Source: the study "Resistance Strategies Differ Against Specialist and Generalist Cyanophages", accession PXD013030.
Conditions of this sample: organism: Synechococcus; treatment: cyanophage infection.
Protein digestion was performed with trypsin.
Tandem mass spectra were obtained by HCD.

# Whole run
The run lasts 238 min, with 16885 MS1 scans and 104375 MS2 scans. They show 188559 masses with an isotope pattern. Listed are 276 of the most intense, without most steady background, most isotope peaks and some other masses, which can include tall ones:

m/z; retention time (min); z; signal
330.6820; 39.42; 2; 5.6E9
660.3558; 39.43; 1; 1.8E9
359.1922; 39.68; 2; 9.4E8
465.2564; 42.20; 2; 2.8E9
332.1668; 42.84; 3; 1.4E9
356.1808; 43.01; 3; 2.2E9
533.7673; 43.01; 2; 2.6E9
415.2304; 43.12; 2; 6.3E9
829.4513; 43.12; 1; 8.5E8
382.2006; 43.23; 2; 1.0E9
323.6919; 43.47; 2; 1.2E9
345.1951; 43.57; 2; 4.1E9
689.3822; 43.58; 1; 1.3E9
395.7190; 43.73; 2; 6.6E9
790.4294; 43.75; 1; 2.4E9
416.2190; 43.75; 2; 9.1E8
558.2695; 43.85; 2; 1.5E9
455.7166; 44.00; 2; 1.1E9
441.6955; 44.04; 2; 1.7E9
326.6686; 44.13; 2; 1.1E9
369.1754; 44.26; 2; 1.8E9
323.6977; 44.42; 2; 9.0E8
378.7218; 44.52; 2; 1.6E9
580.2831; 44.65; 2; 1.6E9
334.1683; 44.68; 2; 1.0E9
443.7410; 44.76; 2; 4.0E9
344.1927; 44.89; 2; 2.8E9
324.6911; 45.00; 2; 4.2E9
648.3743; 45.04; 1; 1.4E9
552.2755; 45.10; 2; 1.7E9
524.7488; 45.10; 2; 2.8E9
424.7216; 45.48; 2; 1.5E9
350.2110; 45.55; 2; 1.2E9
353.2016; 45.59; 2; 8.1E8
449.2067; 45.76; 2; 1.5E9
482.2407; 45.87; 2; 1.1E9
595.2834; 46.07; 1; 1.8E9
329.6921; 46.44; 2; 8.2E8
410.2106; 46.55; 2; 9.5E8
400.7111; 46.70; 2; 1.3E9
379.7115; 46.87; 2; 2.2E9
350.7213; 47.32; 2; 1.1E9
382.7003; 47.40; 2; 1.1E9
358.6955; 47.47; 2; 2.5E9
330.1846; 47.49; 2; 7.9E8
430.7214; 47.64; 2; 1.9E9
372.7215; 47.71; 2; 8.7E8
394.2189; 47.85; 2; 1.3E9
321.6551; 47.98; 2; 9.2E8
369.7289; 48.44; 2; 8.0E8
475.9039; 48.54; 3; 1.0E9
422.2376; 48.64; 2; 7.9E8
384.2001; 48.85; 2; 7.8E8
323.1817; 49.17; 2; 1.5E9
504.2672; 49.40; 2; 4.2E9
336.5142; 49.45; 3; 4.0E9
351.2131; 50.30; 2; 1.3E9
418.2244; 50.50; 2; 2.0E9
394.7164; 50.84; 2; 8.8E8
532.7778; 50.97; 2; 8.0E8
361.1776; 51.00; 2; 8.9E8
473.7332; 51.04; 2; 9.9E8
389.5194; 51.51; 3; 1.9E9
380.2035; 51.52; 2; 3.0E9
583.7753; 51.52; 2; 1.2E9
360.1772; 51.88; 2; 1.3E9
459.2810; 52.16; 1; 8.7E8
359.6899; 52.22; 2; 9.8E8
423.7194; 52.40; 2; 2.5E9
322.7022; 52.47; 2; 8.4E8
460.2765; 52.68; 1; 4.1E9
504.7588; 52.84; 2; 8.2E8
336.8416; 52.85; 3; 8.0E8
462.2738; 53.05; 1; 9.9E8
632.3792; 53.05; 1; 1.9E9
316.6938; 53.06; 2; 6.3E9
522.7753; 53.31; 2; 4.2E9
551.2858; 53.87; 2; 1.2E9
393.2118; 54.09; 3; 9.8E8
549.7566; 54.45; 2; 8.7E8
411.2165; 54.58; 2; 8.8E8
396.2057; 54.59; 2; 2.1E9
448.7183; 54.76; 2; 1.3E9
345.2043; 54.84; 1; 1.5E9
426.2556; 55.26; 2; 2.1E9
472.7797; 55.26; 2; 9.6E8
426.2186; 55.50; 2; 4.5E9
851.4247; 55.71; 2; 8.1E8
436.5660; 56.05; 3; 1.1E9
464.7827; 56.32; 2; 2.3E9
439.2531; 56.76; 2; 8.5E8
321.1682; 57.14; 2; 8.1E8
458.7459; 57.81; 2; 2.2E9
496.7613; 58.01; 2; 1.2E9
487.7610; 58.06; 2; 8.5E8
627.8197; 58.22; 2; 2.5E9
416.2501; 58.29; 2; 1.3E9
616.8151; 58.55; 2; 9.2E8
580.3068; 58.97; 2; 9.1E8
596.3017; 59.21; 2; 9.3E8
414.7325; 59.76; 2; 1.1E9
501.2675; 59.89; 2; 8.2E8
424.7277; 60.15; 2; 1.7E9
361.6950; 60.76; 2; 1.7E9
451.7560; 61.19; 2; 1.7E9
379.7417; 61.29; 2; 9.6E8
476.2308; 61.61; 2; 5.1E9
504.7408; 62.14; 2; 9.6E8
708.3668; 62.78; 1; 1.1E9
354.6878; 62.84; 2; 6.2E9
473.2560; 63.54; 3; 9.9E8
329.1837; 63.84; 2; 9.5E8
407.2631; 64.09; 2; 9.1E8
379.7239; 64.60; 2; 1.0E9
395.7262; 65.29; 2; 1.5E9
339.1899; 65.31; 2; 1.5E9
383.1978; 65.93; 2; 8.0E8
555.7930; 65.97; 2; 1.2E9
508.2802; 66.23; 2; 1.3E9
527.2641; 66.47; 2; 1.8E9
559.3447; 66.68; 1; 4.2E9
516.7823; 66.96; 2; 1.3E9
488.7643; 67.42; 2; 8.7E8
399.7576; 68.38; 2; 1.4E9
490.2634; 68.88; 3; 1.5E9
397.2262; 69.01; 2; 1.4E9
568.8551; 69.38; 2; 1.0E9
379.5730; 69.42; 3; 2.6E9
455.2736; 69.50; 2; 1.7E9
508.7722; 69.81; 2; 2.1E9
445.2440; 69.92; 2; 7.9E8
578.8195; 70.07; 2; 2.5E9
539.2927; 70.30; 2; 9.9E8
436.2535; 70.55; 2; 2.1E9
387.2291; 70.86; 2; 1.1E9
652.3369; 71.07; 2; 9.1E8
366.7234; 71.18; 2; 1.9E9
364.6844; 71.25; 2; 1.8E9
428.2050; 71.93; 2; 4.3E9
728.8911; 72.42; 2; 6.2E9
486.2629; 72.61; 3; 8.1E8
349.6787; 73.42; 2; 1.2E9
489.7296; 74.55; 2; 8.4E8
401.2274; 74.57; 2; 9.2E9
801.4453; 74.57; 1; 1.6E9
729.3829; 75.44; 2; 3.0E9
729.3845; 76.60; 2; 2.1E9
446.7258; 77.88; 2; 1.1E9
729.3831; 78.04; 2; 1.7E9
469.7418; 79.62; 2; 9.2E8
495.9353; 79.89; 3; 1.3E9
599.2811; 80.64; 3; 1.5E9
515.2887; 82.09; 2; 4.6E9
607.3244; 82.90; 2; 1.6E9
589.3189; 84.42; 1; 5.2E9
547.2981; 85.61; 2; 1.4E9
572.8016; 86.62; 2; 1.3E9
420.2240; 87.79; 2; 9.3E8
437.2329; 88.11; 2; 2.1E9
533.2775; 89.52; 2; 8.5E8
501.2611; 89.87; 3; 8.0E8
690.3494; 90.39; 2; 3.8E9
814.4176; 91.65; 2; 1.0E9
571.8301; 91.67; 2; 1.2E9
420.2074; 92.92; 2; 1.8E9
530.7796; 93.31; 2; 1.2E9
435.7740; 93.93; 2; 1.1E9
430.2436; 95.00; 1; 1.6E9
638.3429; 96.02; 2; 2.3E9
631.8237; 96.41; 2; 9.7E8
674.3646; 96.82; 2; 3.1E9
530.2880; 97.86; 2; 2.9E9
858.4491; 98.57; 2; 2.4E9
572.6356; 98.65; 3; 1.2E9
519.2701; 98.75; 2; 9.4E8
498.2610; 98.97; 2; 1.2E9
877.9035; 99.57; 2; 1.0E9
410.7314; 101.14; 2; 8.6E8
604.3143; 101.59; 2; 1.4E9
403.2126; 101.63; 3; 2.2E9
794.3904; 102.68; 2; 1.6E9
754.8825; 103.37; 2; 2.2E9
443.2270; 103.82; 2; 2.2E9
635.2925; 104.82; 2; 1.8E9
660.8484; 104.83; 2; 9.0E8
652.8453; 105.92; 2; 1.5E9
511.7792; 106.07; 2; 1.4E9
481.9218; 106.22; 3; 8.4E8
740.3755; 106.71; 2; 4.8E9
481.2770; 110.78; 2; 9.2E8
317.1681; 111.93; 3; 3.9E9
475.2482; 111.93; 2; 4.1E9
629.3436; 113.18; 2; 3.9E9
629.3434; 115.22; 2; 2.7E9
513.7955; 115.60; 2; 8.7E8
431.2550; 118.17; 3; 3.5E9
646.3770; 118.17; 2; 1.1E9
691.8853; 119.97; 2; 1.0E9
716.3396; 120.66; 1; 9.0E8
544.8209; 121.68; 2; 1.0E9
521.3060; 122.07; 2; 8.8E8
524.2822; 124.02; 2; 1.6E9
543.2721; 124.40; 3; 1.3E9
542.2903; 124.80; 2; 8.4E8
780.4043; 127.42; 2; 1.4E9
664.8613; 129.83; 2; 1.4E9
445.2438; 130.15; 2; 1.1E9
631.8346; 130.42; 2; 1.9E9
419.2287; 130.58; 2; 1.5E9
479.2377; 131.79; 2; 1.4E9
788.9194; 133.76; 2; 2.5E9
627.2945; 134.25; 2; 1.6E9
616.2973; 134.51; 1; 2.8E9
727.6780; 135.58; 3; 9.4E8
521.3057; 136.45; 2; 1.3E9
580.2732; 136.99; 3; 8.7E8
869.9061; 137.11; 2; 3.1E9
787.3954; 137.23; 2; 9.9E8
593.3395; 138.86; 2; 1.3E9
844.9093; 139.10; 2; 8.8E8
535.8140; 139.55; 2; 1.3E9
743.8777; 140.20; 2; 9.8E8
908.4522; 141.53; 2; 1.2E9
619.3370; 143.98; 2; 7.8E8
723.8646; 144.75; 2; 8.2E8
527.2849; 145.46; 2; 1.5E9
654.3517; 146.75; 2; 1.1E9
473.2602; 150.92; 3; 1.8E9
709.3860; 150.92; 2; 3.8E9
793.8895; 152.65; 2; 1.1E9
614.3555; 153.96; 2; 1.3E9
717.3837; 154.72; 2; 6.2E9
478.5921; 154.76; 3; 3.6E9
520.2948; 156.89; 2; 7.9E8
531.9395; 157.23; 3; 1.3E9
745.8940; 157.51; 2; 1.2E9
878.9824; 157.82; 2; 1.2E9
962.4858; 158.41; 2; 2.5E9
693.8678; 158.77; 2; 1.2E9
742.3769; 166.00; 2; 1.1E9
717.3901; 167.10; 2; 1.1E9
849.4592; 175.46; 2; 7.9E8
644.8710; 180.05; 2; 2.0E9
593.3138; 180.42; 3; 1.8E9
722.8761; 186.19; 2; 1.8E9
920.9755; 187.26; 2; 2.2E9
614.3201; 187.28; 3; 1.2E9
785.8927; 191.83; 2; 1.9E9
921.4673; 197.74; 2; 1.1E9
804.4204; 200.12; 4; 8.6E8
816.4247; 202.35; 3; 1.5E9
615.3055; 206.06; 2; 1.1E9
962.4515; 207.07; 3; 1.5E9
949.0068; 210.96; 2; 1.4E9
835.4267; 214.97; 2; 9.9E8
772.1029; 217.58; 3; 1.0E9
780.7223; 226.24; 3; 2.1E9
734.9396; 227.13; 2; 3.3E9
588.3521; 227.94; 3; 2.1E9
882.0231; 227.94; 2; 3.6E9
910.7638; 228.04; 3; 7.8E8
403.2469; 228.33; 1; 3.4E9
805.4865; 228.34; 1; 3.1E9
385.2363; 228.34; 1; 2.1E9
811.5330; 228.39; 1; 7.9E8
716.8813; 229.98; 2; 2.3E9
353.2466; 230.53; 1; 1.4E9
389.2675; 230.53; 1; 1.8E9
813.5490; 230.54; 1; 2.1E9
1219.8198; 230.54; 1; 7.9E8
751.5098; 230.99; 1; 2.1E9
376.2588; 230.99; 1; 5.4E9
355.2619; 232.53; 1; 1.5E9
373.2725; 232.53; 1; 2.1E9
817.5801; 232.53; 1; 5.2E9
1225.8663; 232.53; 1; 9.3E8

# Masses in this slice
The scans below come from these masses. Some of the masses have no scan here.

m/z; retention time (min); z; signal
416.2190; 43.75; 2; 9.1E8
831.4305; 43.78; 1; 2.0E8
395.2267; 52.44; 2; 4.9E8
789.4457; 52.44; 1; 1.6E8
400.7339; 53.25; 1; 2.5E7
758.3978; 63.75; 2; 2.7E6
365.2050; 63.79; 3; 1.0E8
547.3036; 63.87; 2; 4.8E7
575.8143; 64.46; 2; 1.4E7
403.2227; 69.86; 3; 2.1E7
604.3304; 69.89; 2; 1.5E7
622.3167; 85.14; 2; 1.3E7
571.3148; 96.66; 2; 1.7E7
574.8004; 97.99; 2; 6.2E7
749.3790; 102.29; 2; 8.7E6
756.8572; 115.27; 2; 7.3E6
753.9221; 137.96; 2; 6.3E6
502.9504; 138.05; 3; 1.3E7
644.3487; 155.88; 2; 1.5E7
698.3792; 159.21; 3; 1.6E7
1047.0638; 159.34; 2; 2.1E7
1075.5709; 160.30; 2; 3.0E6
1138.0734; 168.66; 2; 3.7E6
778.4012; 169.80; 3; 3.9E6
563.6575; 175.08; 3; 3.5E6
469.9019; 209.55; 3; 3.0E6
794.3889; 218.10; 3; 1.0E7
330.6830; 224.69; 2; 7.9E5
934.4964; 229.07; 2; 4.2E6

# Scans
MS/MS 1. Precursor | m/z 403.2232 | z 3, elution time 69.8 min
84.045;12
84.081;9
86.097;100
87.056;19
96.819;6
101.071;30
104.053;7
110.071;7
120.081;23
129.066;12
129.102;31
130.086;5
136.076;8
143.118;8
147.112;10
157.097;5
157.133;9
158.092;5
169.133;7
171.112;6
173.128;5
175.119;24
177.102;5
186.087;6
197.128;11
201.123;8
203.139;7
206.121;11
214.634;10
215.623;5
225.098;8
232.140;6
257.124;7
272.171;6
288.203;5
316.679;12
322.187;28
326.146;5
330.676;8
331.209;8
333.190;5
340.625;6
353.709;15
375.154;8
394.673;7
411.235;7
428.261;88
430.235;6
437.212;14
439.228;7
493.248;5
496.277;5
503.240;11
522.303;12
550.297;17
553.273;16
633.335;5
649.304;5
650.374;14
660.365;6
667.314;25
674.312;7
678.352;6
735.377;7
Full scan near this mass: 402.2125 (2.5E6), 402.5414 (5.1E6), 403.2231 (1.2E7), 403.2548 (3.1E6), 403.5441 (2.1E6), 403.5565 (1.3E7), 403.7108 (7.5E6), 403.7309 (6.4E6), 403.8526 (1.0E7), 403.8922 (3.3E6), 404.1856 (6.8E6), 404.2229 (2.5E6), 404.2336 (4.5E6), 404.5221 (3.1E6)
Peak labels: 175.119: y1 +R, 232.140: y2 +G, 331.209: y3 +V, 428.261: y4 +P, 214.634: y4++, 225.098: b2 +HS, 326.146: b3 +T, 439.228: b4 +I, 553.273: b5 +N, 667.314: b6 +N, 158.092: y1-NH3, 411.235: y4-NH3, 206.121: y4-NH3++, 649.304: b6-H2O, 129.102: int(VG-CO), 157.097: int(VG), 169.133: int(PV-CO), 197.128: int(PV), 86.097: immonium L/I, 87.056: immonium N, 110.071: immonium H
Leading candidate: HSTINNLPVGR [0.99]

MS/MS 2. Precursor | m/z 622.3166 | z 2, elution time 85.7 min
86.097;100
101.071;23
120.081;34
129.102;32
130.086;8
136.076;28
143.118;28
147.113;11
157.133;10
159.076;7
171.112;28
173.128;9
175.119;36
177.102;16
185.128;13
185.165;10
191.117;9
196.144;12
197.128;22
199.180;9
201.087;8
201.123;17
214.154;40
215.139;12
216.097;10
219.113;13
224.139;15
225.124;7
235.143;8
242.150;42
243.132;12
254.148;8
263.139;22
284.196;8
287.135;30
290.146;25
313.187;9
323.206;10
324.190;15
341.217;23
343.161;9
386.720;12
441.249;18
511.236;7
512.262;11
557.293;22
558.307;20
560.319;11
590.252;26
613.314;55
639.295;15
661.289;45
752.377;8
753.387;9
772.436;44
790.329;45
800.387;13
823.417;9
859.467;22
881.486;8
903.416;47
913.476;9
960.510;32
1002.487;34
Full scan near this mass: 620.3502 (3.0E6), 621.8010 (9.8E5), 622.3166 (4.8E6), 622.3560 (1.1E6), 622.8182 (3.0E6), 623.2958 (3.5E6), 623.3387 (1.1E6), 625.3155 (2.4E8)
Peak labels: 175.119: y1 +R, 290.146: y2 +D, 590.252: y5 +GQD, 661.289: y6 +A, 790.329: y7 +E, 903.416: y8 +L, 1002.487: y9 +V, 242.150: b2 +QL, 341.217: b3 +V, 224.139: b2-H2O, 225.124: b2-NH3, 323.206: b3-H2O, 324.190: b3-NH3, 101.071: a1, 214.154: a2, 613.314: p-H2O++, 201.087: int(EA), 215.139: int(LE-CO), 243.132: int(LE), 86.097: immonium L/I
Leading candidate: QLVLEAGQDDR [0.99]

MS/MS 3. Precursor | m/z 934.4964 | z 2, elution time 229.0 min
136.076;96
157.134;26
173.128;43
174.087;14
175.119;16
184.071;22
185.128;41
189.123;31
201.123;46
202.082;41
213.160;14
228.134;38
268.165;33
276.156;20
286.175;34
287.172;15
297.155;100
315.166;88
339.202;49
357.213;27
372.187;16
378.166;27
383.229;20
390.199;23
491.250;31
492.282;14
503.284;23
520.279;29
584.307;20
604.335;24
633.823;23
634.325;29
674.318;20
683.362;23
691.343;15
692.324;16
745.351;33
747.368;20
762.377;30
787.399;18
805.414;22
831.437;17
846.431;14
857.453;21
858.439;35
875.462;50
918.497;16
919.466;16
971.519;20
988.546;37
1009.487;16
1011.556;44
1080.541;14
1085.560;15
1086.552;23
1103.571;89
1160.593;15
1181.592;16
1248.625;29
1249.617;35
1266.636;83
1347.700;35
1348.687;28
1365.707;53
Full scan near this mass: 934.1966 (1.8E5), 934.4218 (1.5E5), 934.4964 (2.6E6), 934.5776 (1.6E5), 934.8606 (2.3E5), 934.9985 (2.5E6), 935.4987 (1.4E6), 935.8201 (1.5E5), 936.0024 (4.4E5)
Peak labels: 189.123: y2 +LG, 276.156: y3 +S, 390.199: y4 +N, 503.284: y5 +I, 185.128: b2 +AL, 286.175: b3 +T, 357.213: b4 +A, 520.279: b5 +Y, 634.325: b6 +N, 762.377: b7 +Q, 875.462: b8 +L, 988.546: b9 +L, 1103.571: b10 +D, 1266.636: b11 +Y, 1365.707: b12 +V, 372.187: y4-H2O, 268.165: b3-H2O, 339.202: b4-H2O, 745.351: b7-NH3, 857.453: b8-H2O, 858.439: b8-NH3, 971.519: b9-NH3, 1085.560: b10-H2O, 1086.552: b10-NH3, 1248.625: b11-H2O, 1249.617: b11-NH3, 1347.700: b12-H2O, 157.134: a2, 492.282: a5, 173.128: int(SL-CO), 174.087: int(NS-CO), 184.071: int(NS-H2O), 201.123: int(SL), 202.082: int(NS), 213.160: int(VI), 228.134: int(IN), 297.155: int(INS-H2O), 315.166: int(INS), 378.166: int(DYV), 491.250: int(LDYV), 136.076: immonium Y
Leading candidate: ALTAYNQLLDYVINSLG [0.99]

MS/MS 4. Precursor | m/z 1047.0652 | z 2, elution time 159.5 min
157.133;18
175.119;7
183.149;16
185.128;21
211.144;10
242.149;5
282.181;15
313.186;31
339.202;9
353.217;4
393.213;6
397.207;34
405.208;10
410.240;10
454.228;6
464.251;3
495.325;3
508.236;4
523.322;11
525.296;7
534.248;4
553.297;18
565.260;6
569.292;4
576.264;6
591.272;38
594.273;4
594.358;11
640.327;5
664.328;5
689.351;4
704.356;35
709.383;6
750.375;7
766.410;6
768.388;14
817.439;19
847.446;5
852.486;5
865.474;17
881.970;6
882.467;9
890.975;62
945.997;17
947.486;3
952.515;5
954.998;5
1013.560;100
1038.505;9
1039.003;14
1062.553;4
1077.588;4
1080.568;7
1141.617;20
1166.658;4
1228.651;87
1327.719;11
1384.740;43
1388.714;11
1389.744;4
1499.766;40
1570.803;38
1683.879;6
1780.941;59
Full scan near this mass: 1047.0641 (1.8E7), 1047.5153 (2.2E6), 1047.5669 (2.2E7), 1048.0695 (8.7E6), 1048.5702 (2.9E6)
Peak labels: 175.119: y1 +R, 405.208: y3 +TE, 534.248: y4 +E, 591.272: y5 +G, 704.356: y6 +L, 817.439: y7 +I, 1013.560: y9 +PV, 1141.617: y10 +Q, 1228.651: y11 +S, 1327.719: y12 +V, 1384.740: y13 +G, 1499.766: y14 +D, 1570.803: y15 +A, 1683.879: y16 +I, 1780.941: y17 +P, 890.975: y17++, 954.998: y18++ +Q, 185.128: b2 +AL, 313.186: b3 +Q, 410.240: b4 +P, 523.322: b5 +I, 594.358: b6 +A, 709.383: b7 +D, 766.410: b8 +G, 865.474: b9 +V, 952.515: b10 +S, 1080.568: b11 +Q, 881.970: y17-H2O++, 882.467: y17-NH3++, 945.997: y18-H2O++, 393.213: b4-NH3, 1062.553: b11-H2O, 157.133: a2, 495.325: a5, 183.149: int(PI-CO), 211.144: int(PI), 242.149: int(LQ), 282.181: int(PIA), 339.202: int(LQP), 397.207: int(PIAD), 454.228: int(PIADG), 553.297: int(PIADGV)
Leading candidate: ALQPIADGVSQPVILGETER [0.99]

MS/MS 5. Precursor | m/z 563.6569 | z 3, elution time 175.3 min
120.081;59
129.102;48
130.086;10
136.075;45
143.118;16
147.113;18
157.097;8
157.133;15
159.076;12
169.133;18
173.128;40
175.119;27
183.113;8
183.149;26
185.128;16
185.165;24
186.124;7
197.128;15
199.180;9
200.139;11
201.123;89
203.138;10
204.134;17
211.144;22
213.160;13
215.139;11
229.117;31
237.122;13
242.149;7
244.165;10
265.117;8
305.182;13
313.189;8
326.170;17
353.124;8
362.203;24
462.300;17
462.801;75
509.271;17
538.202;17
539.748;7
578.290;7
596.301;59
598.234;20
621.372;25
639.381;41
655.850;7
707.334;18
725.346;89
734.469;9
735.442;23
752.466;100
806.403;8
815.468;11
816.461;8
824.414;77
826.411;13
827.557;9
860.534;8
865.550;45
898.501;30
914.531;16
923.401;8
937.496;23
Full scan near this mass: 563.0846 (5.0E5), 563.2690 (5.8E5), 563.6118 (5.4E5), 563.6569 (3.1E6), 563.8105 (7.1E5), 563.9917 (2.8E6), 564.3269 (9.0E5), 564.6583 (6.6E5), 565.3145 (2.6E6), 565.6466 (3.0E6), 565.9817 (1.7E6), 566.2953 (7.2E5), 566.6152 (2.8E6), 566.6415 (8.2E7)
Peak labels: 147.113: y1 +K, 204.134: y2 +G, 305.182: y3 +T, 362.203: y4 +G, 509.271: y5 +F, 596.301: y6 +S, 725.346: y7 +E, 824.414: y8 +V, 937.496: y9 +L, 157.097: b2 +GV, 639.381: b7, 752.466: b8 +I, 865.550: b9 +L, 130.086: y1-NH3, 186.124: y2-H2O, 578.290: y6-H2O, 707.334: y7-H2O, 806.403: y8-H2O, 621.372: b7-H2O, 735.442: b8-NH3, 129.102: a2, 200.139: a3, 159.076: int(GT), 169.133: int(PV-CO), 173.128: int(SI-CO), 183.113: int(SI-H2O), 185.165: int(LV-CO), 197.128: int(PV), 201.123: int(SI), 213.160: int(LV), 229.117: int(VE), 120.081: immonium F
Leading candidate: GVAKPVSILVESFGTGK [0.99]

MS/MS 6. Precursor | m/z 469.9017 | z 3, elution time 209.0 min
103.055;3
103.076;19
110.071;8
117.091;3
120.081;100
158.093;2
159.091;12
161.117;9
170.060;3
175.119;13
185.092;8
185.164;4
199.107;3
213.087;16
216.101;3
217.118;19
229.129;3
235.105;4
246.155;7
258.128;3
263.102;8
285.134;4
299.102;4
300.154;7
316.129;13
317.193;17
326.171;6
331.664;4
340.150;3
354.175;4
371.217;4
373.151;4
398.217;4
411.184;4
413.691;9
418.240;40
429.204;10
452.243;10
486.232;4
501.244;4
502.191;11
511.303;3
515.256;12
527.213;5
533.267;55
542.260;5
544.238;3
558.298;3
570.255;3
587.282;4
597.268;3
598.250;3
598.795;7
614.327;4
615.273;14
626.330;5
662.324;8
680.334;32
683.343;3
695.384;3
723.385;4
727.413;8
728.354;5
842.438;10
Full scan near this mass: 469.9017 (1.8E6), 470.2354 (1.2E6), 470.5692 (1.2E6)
Peak labels: 175.119: y1 +R, 246.155: y2 +A, 317.193: y3 +A, 418.240: y4 +T, 533.267: y5 +D, 680.334: y6 +F, 316.129: b2 +WE, 544.238: b4 +ID, 615.273: b5 +A, 728.354: b6 +L, 158.093: y1-NH3, 229.129: y2-NH3, 515.256: y5-H2O, 258.128: y5-H2O++, 662.324: y6-H2O, 331.664: y6-H2O++, 597.268: b5-H2O, 587.282: a5, 235.105: int(FD-CO), 263.102: int(FD), 300.154: int(IDA), 120.081: immonium F, 159.091: immonium W
Leading candidate: WEIDALFDTAAR [0.99]

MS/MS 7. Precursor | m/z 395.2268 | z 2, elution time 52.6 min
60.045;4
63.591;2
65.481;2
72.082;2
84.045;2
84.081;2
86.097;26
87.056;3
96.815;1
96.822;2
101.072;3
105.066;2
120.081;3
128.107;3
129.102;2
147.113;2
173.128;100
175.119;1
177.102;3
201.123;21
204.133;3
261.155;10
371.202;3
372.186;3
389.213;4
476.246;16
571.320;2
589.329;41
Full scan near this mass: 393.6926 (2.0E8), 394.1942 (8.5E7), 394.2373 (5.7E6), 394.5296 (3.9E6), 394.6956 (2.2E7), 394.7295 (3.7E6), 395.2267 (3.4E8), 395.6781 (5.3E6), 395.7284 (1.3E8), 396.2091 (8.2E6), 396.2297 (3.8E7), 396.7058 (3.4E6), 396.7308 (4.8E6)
Peak labels: 147.113: y1 +K, 204.133: y2 +G, 261.155: y3 +G, 389.213: y4 +Q, 476.246: y5 +S, 589.329: y6 +L, 201.123: b2 +SI, 129.102: y1-H2O, 371.202: y4-H2O, 372.186: y4-NH3, 571.320: y6-H2O, 60.045: a1, 173.128: a2, 84.045: immonium Q-NH3, 84.081: immonium K-NH3, 86.097: immonium L/I, 101.072: immonium Q
Leading candidate: SILSQGGK [0.99]

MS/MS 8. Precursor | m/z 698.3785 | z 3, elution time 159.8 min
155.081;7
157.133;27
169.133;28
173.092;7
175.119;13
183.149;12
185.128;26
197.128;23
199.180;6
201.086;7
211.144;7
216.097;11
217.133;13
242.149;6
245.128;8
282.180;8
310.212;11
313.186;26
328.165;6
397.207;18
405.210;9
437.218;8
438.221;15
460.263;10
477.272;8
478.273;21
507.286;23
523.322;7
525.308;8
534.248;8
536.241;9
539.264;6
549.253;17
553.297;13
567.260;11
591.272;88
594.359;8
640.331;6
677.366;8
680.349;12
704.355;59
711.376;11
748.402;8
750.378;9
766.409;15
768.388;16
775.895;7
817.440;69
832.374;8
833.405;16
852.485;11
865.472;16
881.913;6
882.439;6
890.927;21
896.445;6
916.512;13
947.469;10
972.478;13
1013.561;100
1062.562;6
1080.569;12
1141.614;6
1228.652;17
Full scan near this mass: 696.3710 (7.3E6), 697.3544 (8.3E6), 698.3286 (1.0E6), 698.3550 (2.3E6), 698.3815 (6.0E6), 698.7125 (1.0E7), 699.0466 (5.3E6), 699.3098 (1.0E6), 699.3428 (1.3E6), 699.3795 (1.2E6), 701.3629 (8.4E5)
Same neutral mass as scan 4, in a different charge state and at about the same time. Shared peaks include scan 4's y3, y4, y5, y6, y7, y9, y10 and y11.
Peak labels: 175.119: y1 +R, 405.210: y3 +TE, 534.248: y4 +E, 591.272: y5 +G, 704.355: y6 +L, 817.440: y7 +I, 916.512: y8 +V, 1013.561: y9 +P, 507.286: y9++, 1141.614: y10 +Q, 1228.652: y11 +S, 185.128: b2 +AL, 313.186: b3 +Q, 523.322: b5 +PI, 594.359: b6 +A, 766.409: b8 +DG, 865.472: b9 +V, 1080.569: b11 +SQ, 748.402: b8-H2O, 1062.562: b11-H2O, 157.133: a2, 169.133: int(PV-CO), 183.149: int(PI-CO), 197.128: int(PV), 211.144: int(PI), 216.097: int(SQ), 242.149: int(LQ), 282.180: int(PIA), 310.212: int(PVI), 397.207: int(PIAD), 553.297: int(PIADGV)
Leading candidate: ALQPIADGVSQPVILGETER [0.99]

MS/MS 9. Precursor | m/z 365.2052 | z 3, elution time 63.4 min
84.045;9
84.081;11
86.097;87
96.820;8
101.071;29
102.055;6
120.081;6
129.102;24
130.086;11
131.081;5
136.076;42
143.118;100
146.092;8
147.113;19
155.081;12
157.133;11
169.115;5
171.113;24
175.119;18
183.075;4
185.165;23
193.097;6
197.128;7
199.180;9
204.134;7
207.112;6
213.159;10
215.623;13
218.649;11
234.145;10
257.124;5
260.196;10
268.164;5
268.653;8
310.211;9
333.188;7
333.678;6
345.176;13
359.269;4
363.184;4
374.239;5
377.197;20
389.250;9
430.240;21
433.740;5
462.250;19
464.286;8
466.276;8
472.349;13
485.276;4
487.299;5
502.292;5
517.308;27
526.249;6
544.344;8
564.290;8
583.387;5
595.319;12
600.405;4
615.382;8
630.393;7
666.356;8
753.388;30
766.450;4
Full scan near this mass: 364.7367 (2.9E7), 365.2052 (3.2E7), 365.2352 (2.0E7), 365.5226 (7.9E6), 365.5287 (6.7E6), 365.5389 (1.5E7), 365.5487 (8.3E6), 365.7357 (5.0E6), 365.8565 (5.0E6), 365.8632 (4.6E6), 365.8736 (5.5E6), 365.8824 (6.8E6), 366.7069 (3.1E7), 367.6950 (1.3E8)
Peak labels: 175.119: y1 +R, 466.276: y3 +YK, 595.319: y4 +E, 666.356: y5 +A, 333.678: y5++, 753.388: y6 +S, 377.197: y6++, 433.740: y7++ +L, 462.250: y8++ +G, 171.113: b2 +AV, 143.118: a2, 84.045: immonium E-H2O, 84.081: immonium K-NH3, 86.097: immonium L/I, 102.055: immonium E, 136.076: immonium Y
Leading candidate: AVGLSAEYKR [0.99]

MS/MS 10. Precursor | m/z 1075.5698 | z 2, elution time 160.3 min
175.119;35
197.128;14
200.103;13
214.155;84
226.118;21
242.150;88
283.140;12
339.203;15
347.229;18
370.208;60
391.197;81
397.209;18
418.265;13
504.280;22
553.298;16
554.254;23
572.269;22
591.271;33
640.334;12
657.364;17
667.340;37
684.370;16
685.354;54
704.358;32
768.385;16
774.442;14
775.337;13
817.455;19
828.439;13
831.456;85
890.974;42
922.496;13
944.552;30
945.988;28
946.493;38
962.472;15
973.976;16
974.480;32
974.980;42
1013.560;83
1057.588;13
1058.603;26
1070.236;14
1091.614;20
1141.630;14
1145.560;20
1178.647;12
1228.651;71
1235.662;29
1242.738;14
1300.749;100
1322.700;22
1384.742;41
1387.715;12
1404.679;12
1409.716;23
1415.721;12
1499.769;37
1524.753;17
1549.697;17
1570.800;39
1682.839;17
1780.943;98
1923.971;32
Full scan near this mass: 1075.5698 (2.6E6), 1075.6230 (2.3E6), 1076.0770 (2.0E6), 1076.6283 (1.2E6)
Relative to scan 4, this peptide measures about 57.01 Da heavier. The peaks in common include scan 4's y6, y9, y11, y13, y14, y15, y17 and y17++. Moved by the same mass: scan 4's b9 to 922.496.
Peak labels: 175.119: y1 +R, 591.271: y5, 704.358: y6 +L, 1013.560: y9 +PVI, 1228.651: y11 +SQ, 1384.742: y13 +GV, 1499.769: y14 +D, 1570.800: y15 +A, 1780.943: y17 +PI, 890.974: y17++, 242.150: b2 +(+57.02)-AL, 370.208: b3 +Q, 922.496: b9, 946.493: y18-NH3++, 214.155: a2, 197.128: int(PV), 226.118: int(QP), 339.203: int(LQP), 397.209: int(PIAD), 553.298: int(PIADGV)
Leading candidate: (+57.02)-ALQPIADGVSQPVILGETER [0.70]

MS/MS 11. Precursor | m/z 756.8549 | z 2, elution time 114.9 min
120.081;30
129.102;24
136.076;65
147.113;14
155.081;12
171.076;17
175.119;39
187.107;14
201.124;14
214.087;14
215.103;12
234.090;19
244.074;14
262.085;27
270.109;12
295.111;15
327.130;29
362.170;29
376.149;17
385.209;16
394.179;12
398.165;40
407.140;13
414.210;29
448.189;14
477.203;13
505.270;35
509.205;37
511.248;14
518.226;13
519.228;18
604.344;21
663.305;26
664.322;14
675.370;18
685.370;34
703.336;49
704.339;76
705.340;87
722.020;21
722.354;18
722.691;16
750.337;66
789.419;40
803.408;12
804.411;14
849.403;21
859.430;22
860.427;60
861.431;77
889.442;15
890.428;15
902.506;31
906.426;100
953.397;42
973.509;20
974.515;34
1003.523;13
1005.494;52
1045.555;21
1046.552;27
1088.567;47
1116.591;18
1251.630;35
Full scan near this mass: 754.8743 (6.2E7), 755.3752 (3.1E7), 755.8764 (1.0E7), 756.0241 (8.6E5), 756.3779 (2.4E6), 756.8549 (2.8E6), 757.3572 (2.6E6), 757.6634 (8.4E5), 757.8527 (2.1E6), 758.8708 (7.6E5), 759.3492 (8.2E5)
Peak labels: 175.119: y1 +R, 604.344: y5, 789.419: y7 +NA, 902.506: y8 +L, 1088.567: y10 +GE, 1251.630: y11 +Y, 262.085: b2 +C(+57.02)T, 244.074: b2-H2O, 407.140: b3-H2O, 234.090: a2, 136.076: immonium Y
Leading candidate: C(+57.02)TYGELNASQLTR [0.90]

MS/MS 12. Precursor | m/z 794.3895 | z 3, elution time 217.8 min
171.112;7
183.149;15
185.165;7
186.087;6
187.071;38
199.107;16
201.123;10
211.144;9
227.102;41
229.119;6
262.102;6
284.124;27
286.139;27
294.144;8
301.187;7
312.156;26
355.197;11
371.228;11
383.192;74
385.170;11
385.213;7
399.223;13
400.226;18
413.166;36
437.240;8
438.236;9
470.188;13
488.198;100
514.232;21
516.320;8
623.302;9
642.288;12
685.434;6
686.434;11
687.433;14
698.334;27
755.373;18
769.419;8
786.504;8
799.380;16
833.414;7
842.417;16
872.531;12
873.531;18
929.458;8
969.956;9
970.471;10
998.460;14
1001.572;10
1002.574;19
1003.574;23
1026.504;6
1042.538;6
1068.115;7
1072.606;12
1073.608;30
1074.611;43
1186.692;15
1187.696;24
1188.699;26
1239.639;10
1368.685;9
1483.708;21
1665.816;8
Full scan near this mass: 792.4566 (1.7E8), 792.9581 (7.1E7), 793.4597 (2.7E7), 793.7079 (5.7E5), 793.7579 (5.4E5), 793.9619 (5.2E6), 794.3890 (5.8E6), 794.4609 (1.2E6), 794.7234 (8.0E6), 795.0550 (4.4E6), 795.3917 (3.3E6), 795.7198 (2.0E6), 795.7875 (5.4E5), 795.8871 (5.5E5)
Peak labels: 262.102: y3 +GEG, 488.198: y5 +PE, 698.334: y7 +PL, 799.380: y8 +T, 312.156: b3 +(-17.03)-QSL, 383.192: b4 +A, 514.232: b5 +M, 642.288: b6 +Q, 755.373: b7 +L, 998.460: b9 +NE, 1239.639: b11 +KL, 1368.685: b12 +E, 1483.708: b13 +D, 842.417: b15++ +VT, 187.071: y2-H2O, 470.188: y5-H2O, 1026.504: y19-H2O++, 294.144: b3-H2O, 1665.816: b15-H2O, 833.414: b15-H2O++, 355.197: a4, 970.471: a9, 171.112: int(TP-CO), 183.149: int(PL-CO), 199.107: int(TP), 201.123: int(SL), 211.144: int(PL), 227.102: int(PE), 284.124: int(PEG), 371.228: int(EKL), 413.166: int(PEGE), 437.240: int(PLPE), 623.302: int(PLPEGE)
Leading candidate: (-17.03)-QSLAMQLNEKLEDVTPLPEGEG [0.99]

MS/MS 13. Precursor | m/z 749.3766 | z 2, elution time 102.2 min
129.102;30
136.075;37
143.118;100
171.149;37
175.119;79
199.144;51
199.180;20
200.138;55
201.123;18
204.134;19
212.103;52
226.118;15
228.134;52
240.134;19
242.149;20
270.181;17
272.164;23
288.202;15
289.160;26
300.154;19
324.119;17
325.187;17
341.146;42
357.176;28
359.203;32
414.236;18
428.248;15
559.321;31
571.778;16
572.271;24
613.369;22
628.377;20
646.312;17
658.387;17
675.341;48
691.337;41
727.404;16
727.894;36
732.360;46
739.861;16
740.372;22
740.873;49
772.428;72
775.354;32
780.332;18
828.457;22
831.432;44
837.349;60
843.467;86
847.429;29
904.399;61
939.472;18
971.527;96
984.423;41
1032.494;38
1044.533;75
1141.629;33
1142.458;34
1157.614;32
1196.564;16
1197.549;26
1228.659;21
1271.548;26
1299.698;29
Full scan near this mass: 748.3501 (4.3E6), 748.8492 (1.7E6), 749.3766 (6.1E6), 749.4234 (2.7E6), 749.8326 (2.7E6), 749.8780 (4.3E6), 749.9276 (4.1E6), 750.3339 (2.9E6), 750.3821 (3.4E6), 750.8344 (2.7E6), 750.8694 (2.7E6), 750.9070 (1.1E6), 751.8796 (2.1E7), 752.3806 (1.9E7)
Peak labels: 175.119: y1 +R, 289.160: y2 +N, 646.312: y5 +EVE, 775.354: y6 +E, 904.399: y7 +E, 1032.494: y8 +K, 571.778: y9-H2O++, 572.271: y9-NH3++, 740.372: p-H2O++, 740.873: p-NH3++
Leading candidate: (-17.03)-QLIQKEEEVENR [0.90]

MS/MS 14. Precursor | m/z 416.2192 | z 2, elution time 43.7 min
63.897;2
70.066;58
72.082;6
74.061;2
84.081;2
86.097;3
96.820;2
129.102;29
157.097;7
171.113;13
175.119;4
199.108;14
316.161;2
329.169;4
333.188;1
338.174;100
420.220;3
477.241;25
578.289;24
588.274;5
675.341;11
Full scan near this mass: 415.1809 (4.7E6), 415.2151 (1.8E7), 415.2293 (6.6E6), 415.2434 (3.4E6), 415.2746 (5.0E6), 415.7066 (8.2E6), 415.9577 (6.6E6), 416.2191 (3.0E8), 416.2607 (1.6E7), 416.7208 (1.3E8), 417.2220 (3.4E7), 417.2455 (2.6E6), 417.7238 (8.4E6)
Peak labels: 175.119: y1 +R, 333.188: y3 +AS, 420.220: y4 +S, 477.241: y5 +G, 578.289: y6 +T, 675.341: y7 +P, 338.174: y7++, 157.097: b2 +GV, 316.161: y3-NH3, 329.169: y7-H2O++, 129.102: a2, 171.113: int(PT-CO), 199.108: int(PT), 70.066: immonium P, 72.082: immonium V, 74.061: immonium T
Leading candidate: GVPTGSASR [0.99]

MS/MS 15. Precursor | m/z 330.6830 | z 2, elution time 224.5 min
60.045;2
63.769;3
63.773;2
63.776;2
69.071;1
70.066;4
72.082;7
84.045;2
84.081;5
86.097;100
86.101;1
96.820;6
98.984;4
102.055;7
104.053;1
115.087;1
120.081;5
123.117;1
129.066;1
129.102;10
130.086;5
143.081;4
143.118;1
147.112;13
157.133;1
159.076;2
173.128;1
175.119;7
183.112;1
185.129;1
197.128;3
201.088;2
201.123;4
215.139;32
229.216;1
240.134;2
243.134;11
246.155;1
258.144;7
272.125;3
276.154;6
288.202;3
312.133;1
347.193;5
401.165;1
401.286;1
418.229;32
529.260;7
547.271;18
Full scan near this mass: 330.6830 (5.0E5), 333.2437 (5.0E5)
Peak labels: -
Leading candidate: unknown

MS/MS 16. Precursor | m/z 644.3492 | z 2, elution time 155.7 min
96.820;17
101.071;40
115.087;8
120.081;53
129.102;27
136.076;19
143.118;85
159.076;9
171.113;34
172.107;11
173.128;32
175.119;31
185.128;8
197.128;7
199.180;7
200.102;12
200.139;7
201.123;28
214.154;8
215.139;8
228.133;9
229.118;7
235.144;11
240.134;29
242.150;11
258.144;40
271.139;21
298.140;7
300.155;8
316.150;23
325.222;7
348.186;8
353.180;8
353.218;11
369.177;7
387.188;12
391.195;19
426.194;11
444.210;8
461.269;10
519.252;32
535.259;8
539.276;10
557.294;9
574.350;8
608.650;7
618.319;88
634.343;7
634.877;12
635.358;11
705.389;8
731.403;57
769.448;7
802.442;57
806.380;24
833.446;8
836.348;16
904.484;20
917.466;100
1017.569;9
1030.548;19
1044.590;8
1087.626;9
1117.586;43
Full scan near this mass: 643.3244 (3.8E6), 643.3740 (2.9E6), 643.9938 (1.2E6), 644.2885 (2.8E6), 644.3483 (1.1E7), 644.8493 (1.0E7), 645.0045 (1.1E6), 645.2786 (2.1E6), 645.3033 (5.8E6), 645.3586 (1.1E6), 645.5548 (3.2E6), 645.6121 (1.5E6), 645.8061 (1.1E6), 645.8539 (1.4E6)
Peak labels: 175.119: y1 +R, 391.195: y3 +SE, 519.252: y4 +Q, 618.319: y5 +V, 731.403: y6 +I, 802.442: y7 +A, 917.466: y8 +D, 1030.548: y9 +L, 1117.586: y10 +S, 171.113: b2 +GI, 258.144: b3 +S, 557.294: b6 +LDA, 769.448: b8 +IV, 240.134: b3-H2O, 353.218: b4-H2O, 539.276: b6-H2O, 143.118: a2, 173.128: int(IS-CO), 185.128: int(AI), 200.139: int(VQ-CO), 201.123: int(IS), 228.133: int(VQ), 229.118: int(LD), 298.140: int(SLD-H2O), 300.155: int(LDA), 316.150: int(SLD), 387.188: int(SLDA), 444.210: int(VQSE), 101.071: immonium Q
Leading candidate: GISLDAIVQSER [0.99]

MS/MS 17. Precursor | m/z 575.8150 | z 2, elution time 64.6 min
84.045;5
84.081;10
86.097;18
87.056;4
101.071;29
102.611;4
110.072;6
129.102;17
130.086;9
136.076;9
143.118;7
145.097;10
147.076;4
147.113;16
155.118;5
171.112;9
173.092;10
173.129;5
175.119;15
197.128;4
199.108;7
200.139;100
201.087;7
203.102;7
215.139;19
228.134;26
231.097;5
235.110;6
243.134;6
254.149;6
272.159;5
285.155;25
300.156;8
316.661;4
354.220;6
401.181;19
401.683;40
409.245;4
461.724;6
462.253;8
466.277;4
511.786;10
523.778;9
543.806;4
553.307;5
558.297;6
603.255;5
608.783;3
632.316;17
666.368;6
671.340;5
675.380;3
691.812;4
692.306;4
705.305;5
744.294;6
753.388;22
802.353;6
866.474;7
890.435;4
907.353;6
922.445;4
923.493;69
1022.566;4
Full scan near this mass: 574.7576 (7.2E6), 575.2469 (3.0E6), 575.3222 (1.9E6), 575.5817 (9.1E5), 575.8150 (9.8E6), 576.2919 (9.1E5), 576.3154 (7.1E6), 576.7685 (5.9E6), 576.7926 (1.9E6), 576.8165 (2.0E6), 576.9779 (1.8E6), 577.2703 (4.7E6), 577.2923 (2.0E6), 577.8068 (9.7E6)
Compared with scan 9, the neutral mass is about 57.02 Da heavier. Recurring here: that scan's y1, y3, y6 and y8++. Moved by the same mass: scan 9's b2 to 228.134.
Peak labels: 175.119: y1 +R, 466.277: y3 +YK, 753.388: y6 +SAE, 866.474: y7 +L, 923.493: y8 +G, 462.253: y8++, 1022.566: y9 +V, 511.786: y9++, 228.134: b2 +(+57.02)-AV, 285.155: b3 +G, 101.071: a1, 200.139: a2, 143.118: int(GL-CO), 171.112: int(GL), 173.092: int(AE-CO), 201.087: int(AE), 254.149: int(LSA-H2O), 272.159: int(LSA), 84.045: immonium E-H2O, 84.081: immonium K-NH3, 86.097: immonium L/I, 136.076: immonium Y
Leading candidate: (+57.02)-AVGLSAEYKR [0.80]

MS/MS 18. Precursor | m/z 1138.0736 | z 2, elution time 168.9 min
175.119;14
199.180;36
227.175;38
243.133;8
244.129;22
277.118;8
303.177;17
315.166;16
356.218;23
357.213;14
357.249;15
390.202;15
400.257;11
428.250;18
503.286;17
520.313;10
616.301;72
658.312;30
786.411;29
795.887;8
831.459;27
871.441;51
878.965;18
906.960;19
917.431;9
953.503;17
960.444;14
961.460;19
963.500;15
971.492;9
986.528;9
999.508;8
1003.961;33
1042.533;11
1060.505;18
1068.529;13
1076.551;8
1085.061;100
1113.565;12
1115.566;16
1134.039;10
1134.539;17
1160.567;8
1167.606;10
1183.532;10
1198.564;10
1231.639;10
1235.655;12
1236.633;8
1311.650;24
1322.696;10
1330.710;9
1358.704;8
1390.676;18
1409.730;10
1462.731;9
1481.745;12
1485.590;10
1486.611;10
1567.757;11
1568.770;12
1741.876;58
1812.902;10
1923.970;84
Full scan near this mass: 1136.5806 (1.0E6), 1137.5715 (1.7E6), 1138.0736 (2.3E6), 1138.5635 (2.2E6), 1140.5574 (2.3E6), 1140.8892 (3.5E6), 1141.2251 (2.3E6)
Peak labels: 175.119: y1 +R, 303.177: y2 +Q, 616.301: y5 +PTD, 786.411: y7 +GI, 986.528: y9 +TV, 1115.566: y10 +E, 227.175: b2 +LL, 199.180: a2
Leading candidate: LLLSTDDGETIETVGIPTDQR at M+2 [0.85]

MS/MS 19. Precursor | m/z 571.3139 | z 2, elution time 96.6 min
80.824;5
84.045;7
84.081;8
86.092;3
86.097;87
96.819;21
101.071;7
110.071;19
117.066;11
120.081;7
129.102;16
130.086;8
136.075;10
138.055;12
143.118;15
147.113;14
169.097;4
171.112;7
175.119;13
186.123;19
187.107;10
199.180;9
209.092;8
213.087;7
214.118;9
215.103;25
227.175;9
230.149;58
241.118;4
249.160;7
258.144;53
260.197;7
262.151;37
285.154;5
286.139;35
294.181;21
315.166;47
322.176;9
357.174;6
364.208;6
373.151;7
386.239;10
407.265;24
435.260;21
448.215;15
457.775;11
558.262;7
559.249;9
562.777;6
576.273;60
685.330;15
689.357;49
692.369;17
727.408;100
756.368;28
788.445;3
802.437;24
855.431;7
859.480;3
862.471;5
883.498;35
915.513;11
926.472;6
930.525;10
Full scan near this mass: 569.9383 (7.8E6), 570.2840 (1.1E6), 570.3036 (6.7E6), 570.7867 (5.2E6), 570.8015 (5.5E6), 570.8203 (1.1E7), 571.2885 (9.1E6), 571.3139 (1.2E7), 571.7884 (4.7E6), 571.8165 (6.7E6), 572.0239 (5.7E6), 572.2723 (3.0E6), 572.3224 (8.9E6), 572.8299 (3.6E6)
Peak labels: 175.119: y1 +R, 262.151: y2 +S, 448.215: y4 +AD, 576.273: y5 +Q, 689.357: y6 +I, 802.437: y7 +L, 558.262: y5-H2O, 559.249: y5-NH3, 209.092: b2-H2O, 322.176: b3-H2O, 435.260: b4-H2O, 862.471: b8-H2O, 84.045: immonium E-H2O, 86.097: immonium L/I, 101.071: immonium Q
Leading candidate: EPILIQADSR [0.99]
Likely also present: VDAVASM(+15.99)LYR, charge 2, m/z 570.79; its peaks: 215.103: b2, 286.139: b3, 685.330: y5, 756.368: y6, 926.472: y8

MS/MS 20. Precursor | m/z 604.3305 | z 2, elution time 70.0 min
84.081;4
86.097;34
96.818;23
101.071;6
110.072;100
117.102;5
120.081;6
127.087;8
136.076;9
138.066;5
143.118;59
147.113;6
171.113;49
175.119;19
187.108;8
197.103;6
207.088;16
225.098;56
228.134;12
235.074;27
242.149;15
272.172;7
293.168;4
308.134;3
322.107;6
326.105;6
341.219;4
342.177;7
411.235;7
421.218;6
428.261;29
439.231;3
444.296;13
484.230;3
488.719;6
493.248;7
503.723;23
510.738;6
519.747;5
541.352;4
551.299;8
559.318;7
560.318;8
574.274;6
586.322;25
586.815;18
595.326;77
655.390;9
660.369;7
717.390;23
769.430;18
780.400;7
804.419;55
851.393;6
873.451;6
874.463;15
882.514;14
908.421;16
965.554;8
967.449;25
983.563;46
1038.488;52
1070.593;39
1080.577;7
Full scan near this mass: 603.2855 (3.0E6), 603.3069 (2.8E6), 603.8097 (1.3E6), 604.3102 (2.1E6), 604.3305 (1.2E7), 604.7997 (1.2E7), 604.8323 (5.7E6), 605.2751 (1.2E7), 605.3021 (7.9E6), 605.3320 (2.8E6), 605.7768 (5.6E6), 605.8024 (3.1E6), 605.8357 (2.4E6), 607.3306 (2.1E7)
The same neutral mass as scan 1, at another charge and at about the same time. Shared peaks include scan 1's b2, b4, y1 and y4.
Peak labels: 175.119: y1 +R, 428.261: y4 +PVG, 655.390: y6 +NL, 769.430: y7 +N, 882.514: y8 +I, 983.563: y9 +T, 1070.593: y10 +S, 225.098: b2 +HS, 439.231: b4 +TI, 780.400: b7 +NNL, 411.235: y4-NH3, 965.554: y9-H2O, 207.088: b2-H2O, 308.134: b3-H2O, 421.218: b4-H2O, 197.103: a2, 595.326: p-H2O++, 228.134: int(IN), 342.177: int(INN), 86.097: immonium L/I, 110.072: immonium H
Leading candidate: HSTINNLPVGR [0.99]

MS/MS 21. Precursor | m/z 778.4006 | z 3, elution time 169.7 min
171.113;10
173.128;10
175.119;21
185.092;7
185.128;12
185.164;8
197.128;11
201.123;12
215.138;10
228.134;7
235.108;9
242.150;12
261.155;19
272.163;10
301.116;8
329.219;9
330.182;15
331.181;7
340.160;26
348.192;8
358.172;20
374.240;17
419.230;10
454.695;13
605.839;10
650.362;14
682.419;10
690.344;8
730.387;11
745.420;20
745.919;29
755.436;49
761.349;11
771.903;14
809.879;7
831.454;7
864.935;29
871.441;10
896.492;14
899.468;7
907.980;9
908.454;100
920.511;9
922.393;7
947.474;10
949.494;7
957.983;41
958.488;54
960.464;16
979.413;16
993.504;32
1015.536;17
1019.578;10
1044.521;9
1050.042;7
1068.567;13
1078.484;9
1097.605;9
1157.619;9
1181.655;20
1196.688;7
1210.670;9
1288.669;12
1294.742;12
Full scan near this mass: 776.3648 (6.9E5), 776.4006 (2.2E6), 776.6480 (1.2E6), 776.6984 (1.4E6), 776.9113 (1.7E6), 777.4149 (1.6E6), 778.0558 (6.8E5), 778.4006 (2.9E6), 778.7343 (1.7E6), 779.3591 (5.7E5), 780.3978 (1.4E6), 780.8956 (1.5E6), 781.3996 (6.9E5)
Peak labels: 175.119: y1 +R, 650.362: y11++, 771.903: y14++ +GAD, 864.935: y16++ +GE, 908.454: y17++ +S, 957.983: y18++ +V, 993.504: y19++ +A, 1050.042: y20++ +L, 235.108: b2 +FS, 348.192: b3 +L, 419.230: b4 +A, 330.182: b3-H2O, 272.163: int(SLA), 958.488: y18++ 13C
Leading candidate: FSLAVSGEGADEATALQQLNRR [0.90]

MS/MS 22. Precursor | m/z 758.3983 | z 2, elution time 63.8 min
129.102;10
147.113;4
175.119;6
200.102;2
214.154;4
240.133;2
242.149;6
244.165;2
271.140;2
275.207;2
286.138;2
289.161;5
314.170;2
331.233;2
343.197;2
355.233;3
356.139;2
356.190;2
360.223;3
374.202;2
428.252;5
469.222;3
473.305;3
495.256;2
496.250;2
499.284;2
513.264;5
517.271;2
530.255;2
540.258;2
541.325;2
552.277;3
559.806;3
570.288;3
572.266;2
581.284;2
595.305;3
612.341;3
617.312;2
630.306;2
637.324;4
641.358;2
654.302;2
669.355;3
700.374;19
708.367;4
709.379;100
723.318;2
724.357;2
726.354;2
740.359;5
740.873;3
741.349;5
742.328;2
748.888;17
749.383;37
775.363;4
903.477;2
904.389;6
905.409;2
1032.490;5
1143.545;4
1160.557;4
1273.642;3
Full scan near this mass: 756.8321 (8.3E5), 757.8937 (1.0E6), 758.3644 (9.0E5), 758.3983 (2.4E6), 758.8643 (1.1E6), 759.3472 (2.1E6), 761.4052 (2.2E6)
Peak labels: 175.119: y1 +R, 289.161: y2 +N, 517.271: y4 +VE, 775.363: y6 +EE, 904.389: y7 +E, 1032.490: y8 +K, 1160.557: y9 +Q, 1273.642: y10 +I, 637.324: y10++, 242.149: b2 +QL, 355.233: b3 +I, 1143.545: y9-NH3, 572.266: y9-NH3++, 214.154: a2, 748.888: p-H2O++, 749.383: p-NH3++, 499.284: int(IQKE)
Leading candidate: QLIQKEEEVENR at M+1 [0.99]

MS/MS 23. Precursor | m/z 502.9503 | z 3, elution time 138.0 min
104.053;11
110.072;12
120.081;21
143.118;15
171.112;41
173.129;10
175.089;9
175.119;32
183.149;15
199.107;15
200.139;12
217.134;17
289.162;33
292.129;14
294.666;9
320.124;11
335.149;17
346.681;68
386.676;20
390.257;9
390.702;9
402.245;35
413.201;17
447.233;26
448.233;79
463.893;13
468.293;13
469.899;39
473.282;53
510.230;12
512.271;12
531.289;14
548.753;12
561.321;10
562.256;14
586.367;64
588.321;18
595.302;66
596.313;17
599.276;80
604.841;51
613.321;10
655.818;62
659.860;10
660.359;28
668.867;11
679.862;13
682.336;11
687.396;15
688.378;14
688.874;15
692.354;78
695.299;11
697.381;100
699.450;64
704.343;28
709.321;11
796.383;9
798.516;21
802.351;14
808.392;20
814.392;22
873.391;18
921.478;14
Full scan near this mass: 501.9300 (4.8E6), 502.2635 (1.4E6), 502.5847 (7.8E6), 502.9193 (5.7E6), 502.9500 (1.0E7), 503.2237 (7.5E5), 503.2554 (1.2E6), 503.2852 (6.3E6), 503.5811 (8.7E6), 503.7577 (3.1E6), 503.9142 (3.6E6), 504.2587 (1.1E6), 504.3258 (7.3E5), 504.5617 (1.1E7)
Peak labels: 175.119: y1 +R, 289.162: y3 +GG, 402.245: y4 +L, 473.282: y5 +A, 586.367: y6 +L, 699.450: y7 +I, 798.516: y8 +V, 468.293: y9++ +H, 561.321: y11++ +AD, 604.841: y12++ +S, 668.867: y13++ +Q, 697.381: y14++ +G, 171.112: b2 +LG, 709.321: b7, 808.392: b8 +V, 921.478: b9 +I, 659.860: y13-H2O++, 660.359: y13-NH3++, 688.378: y14-H2O++, 143.118: a2, 110.072: immonium H, 688.874: y14-H2O++ 13C
Leading candidate: LGQSADHVILALGGR [0.99]

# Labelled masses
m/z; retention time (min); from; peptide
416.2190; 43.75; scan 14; GVPTGSASR
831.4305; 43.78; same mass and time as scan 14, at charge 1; GVPTGSASR
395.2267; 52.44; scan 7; SILSQGGK
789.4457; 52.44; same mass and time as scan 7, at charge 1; SILSQGGK
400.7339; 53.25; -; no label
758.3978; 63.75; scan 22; QLIQKEEEVENR at M+1
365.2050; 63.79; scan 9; AVGLSAEYKR
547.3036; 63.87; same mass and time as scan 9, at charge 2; AVGLSAEYKR
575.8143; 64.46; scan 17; (+57.02)-AVGLSAEYKR (uncertain)
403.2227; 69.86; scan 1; HSTINNLPVGR
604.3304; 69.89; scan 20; HSTINNLPVGR
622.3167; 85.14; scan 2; QLVLEAGQDDR
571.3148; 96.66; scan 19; EPILIQADSR
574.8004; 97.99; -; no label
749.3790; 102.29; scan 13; (-17.03)-QLIQKEEEVENR
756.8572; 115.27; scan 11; C(+57.02)TYGELNASQLTR
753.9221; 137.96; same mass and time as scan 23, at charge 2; LGQSADHVILALGGR
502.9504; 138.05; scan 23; LGQSADHVILALGGR
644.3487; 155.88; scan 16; GISLDAIVQSER
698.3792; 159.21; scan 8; ALQPIADGVSQPVILGETER
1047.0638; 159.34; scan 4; ALQPIADGVSQPVILGETER
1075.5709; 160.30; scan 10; (+57.02)-ALQPIADGVSQPVILGETER (uncertain)
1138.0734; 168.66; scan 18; LLLSTDDGETIETVGIPTDQR at M+2
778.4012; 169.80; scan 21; FSLAVSGEGADEATALQQLNRR
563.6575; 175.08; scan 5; GVAKPVSILVESFGTGK
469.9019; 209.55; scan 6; WEIDALFDTAAR
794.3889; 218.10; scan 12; (-17.03)-QSLAMQLNEKLEDVTPLPEGEG
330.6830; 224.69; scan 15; no label
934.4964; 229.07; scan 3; ALTAYNQLLDYVINSLG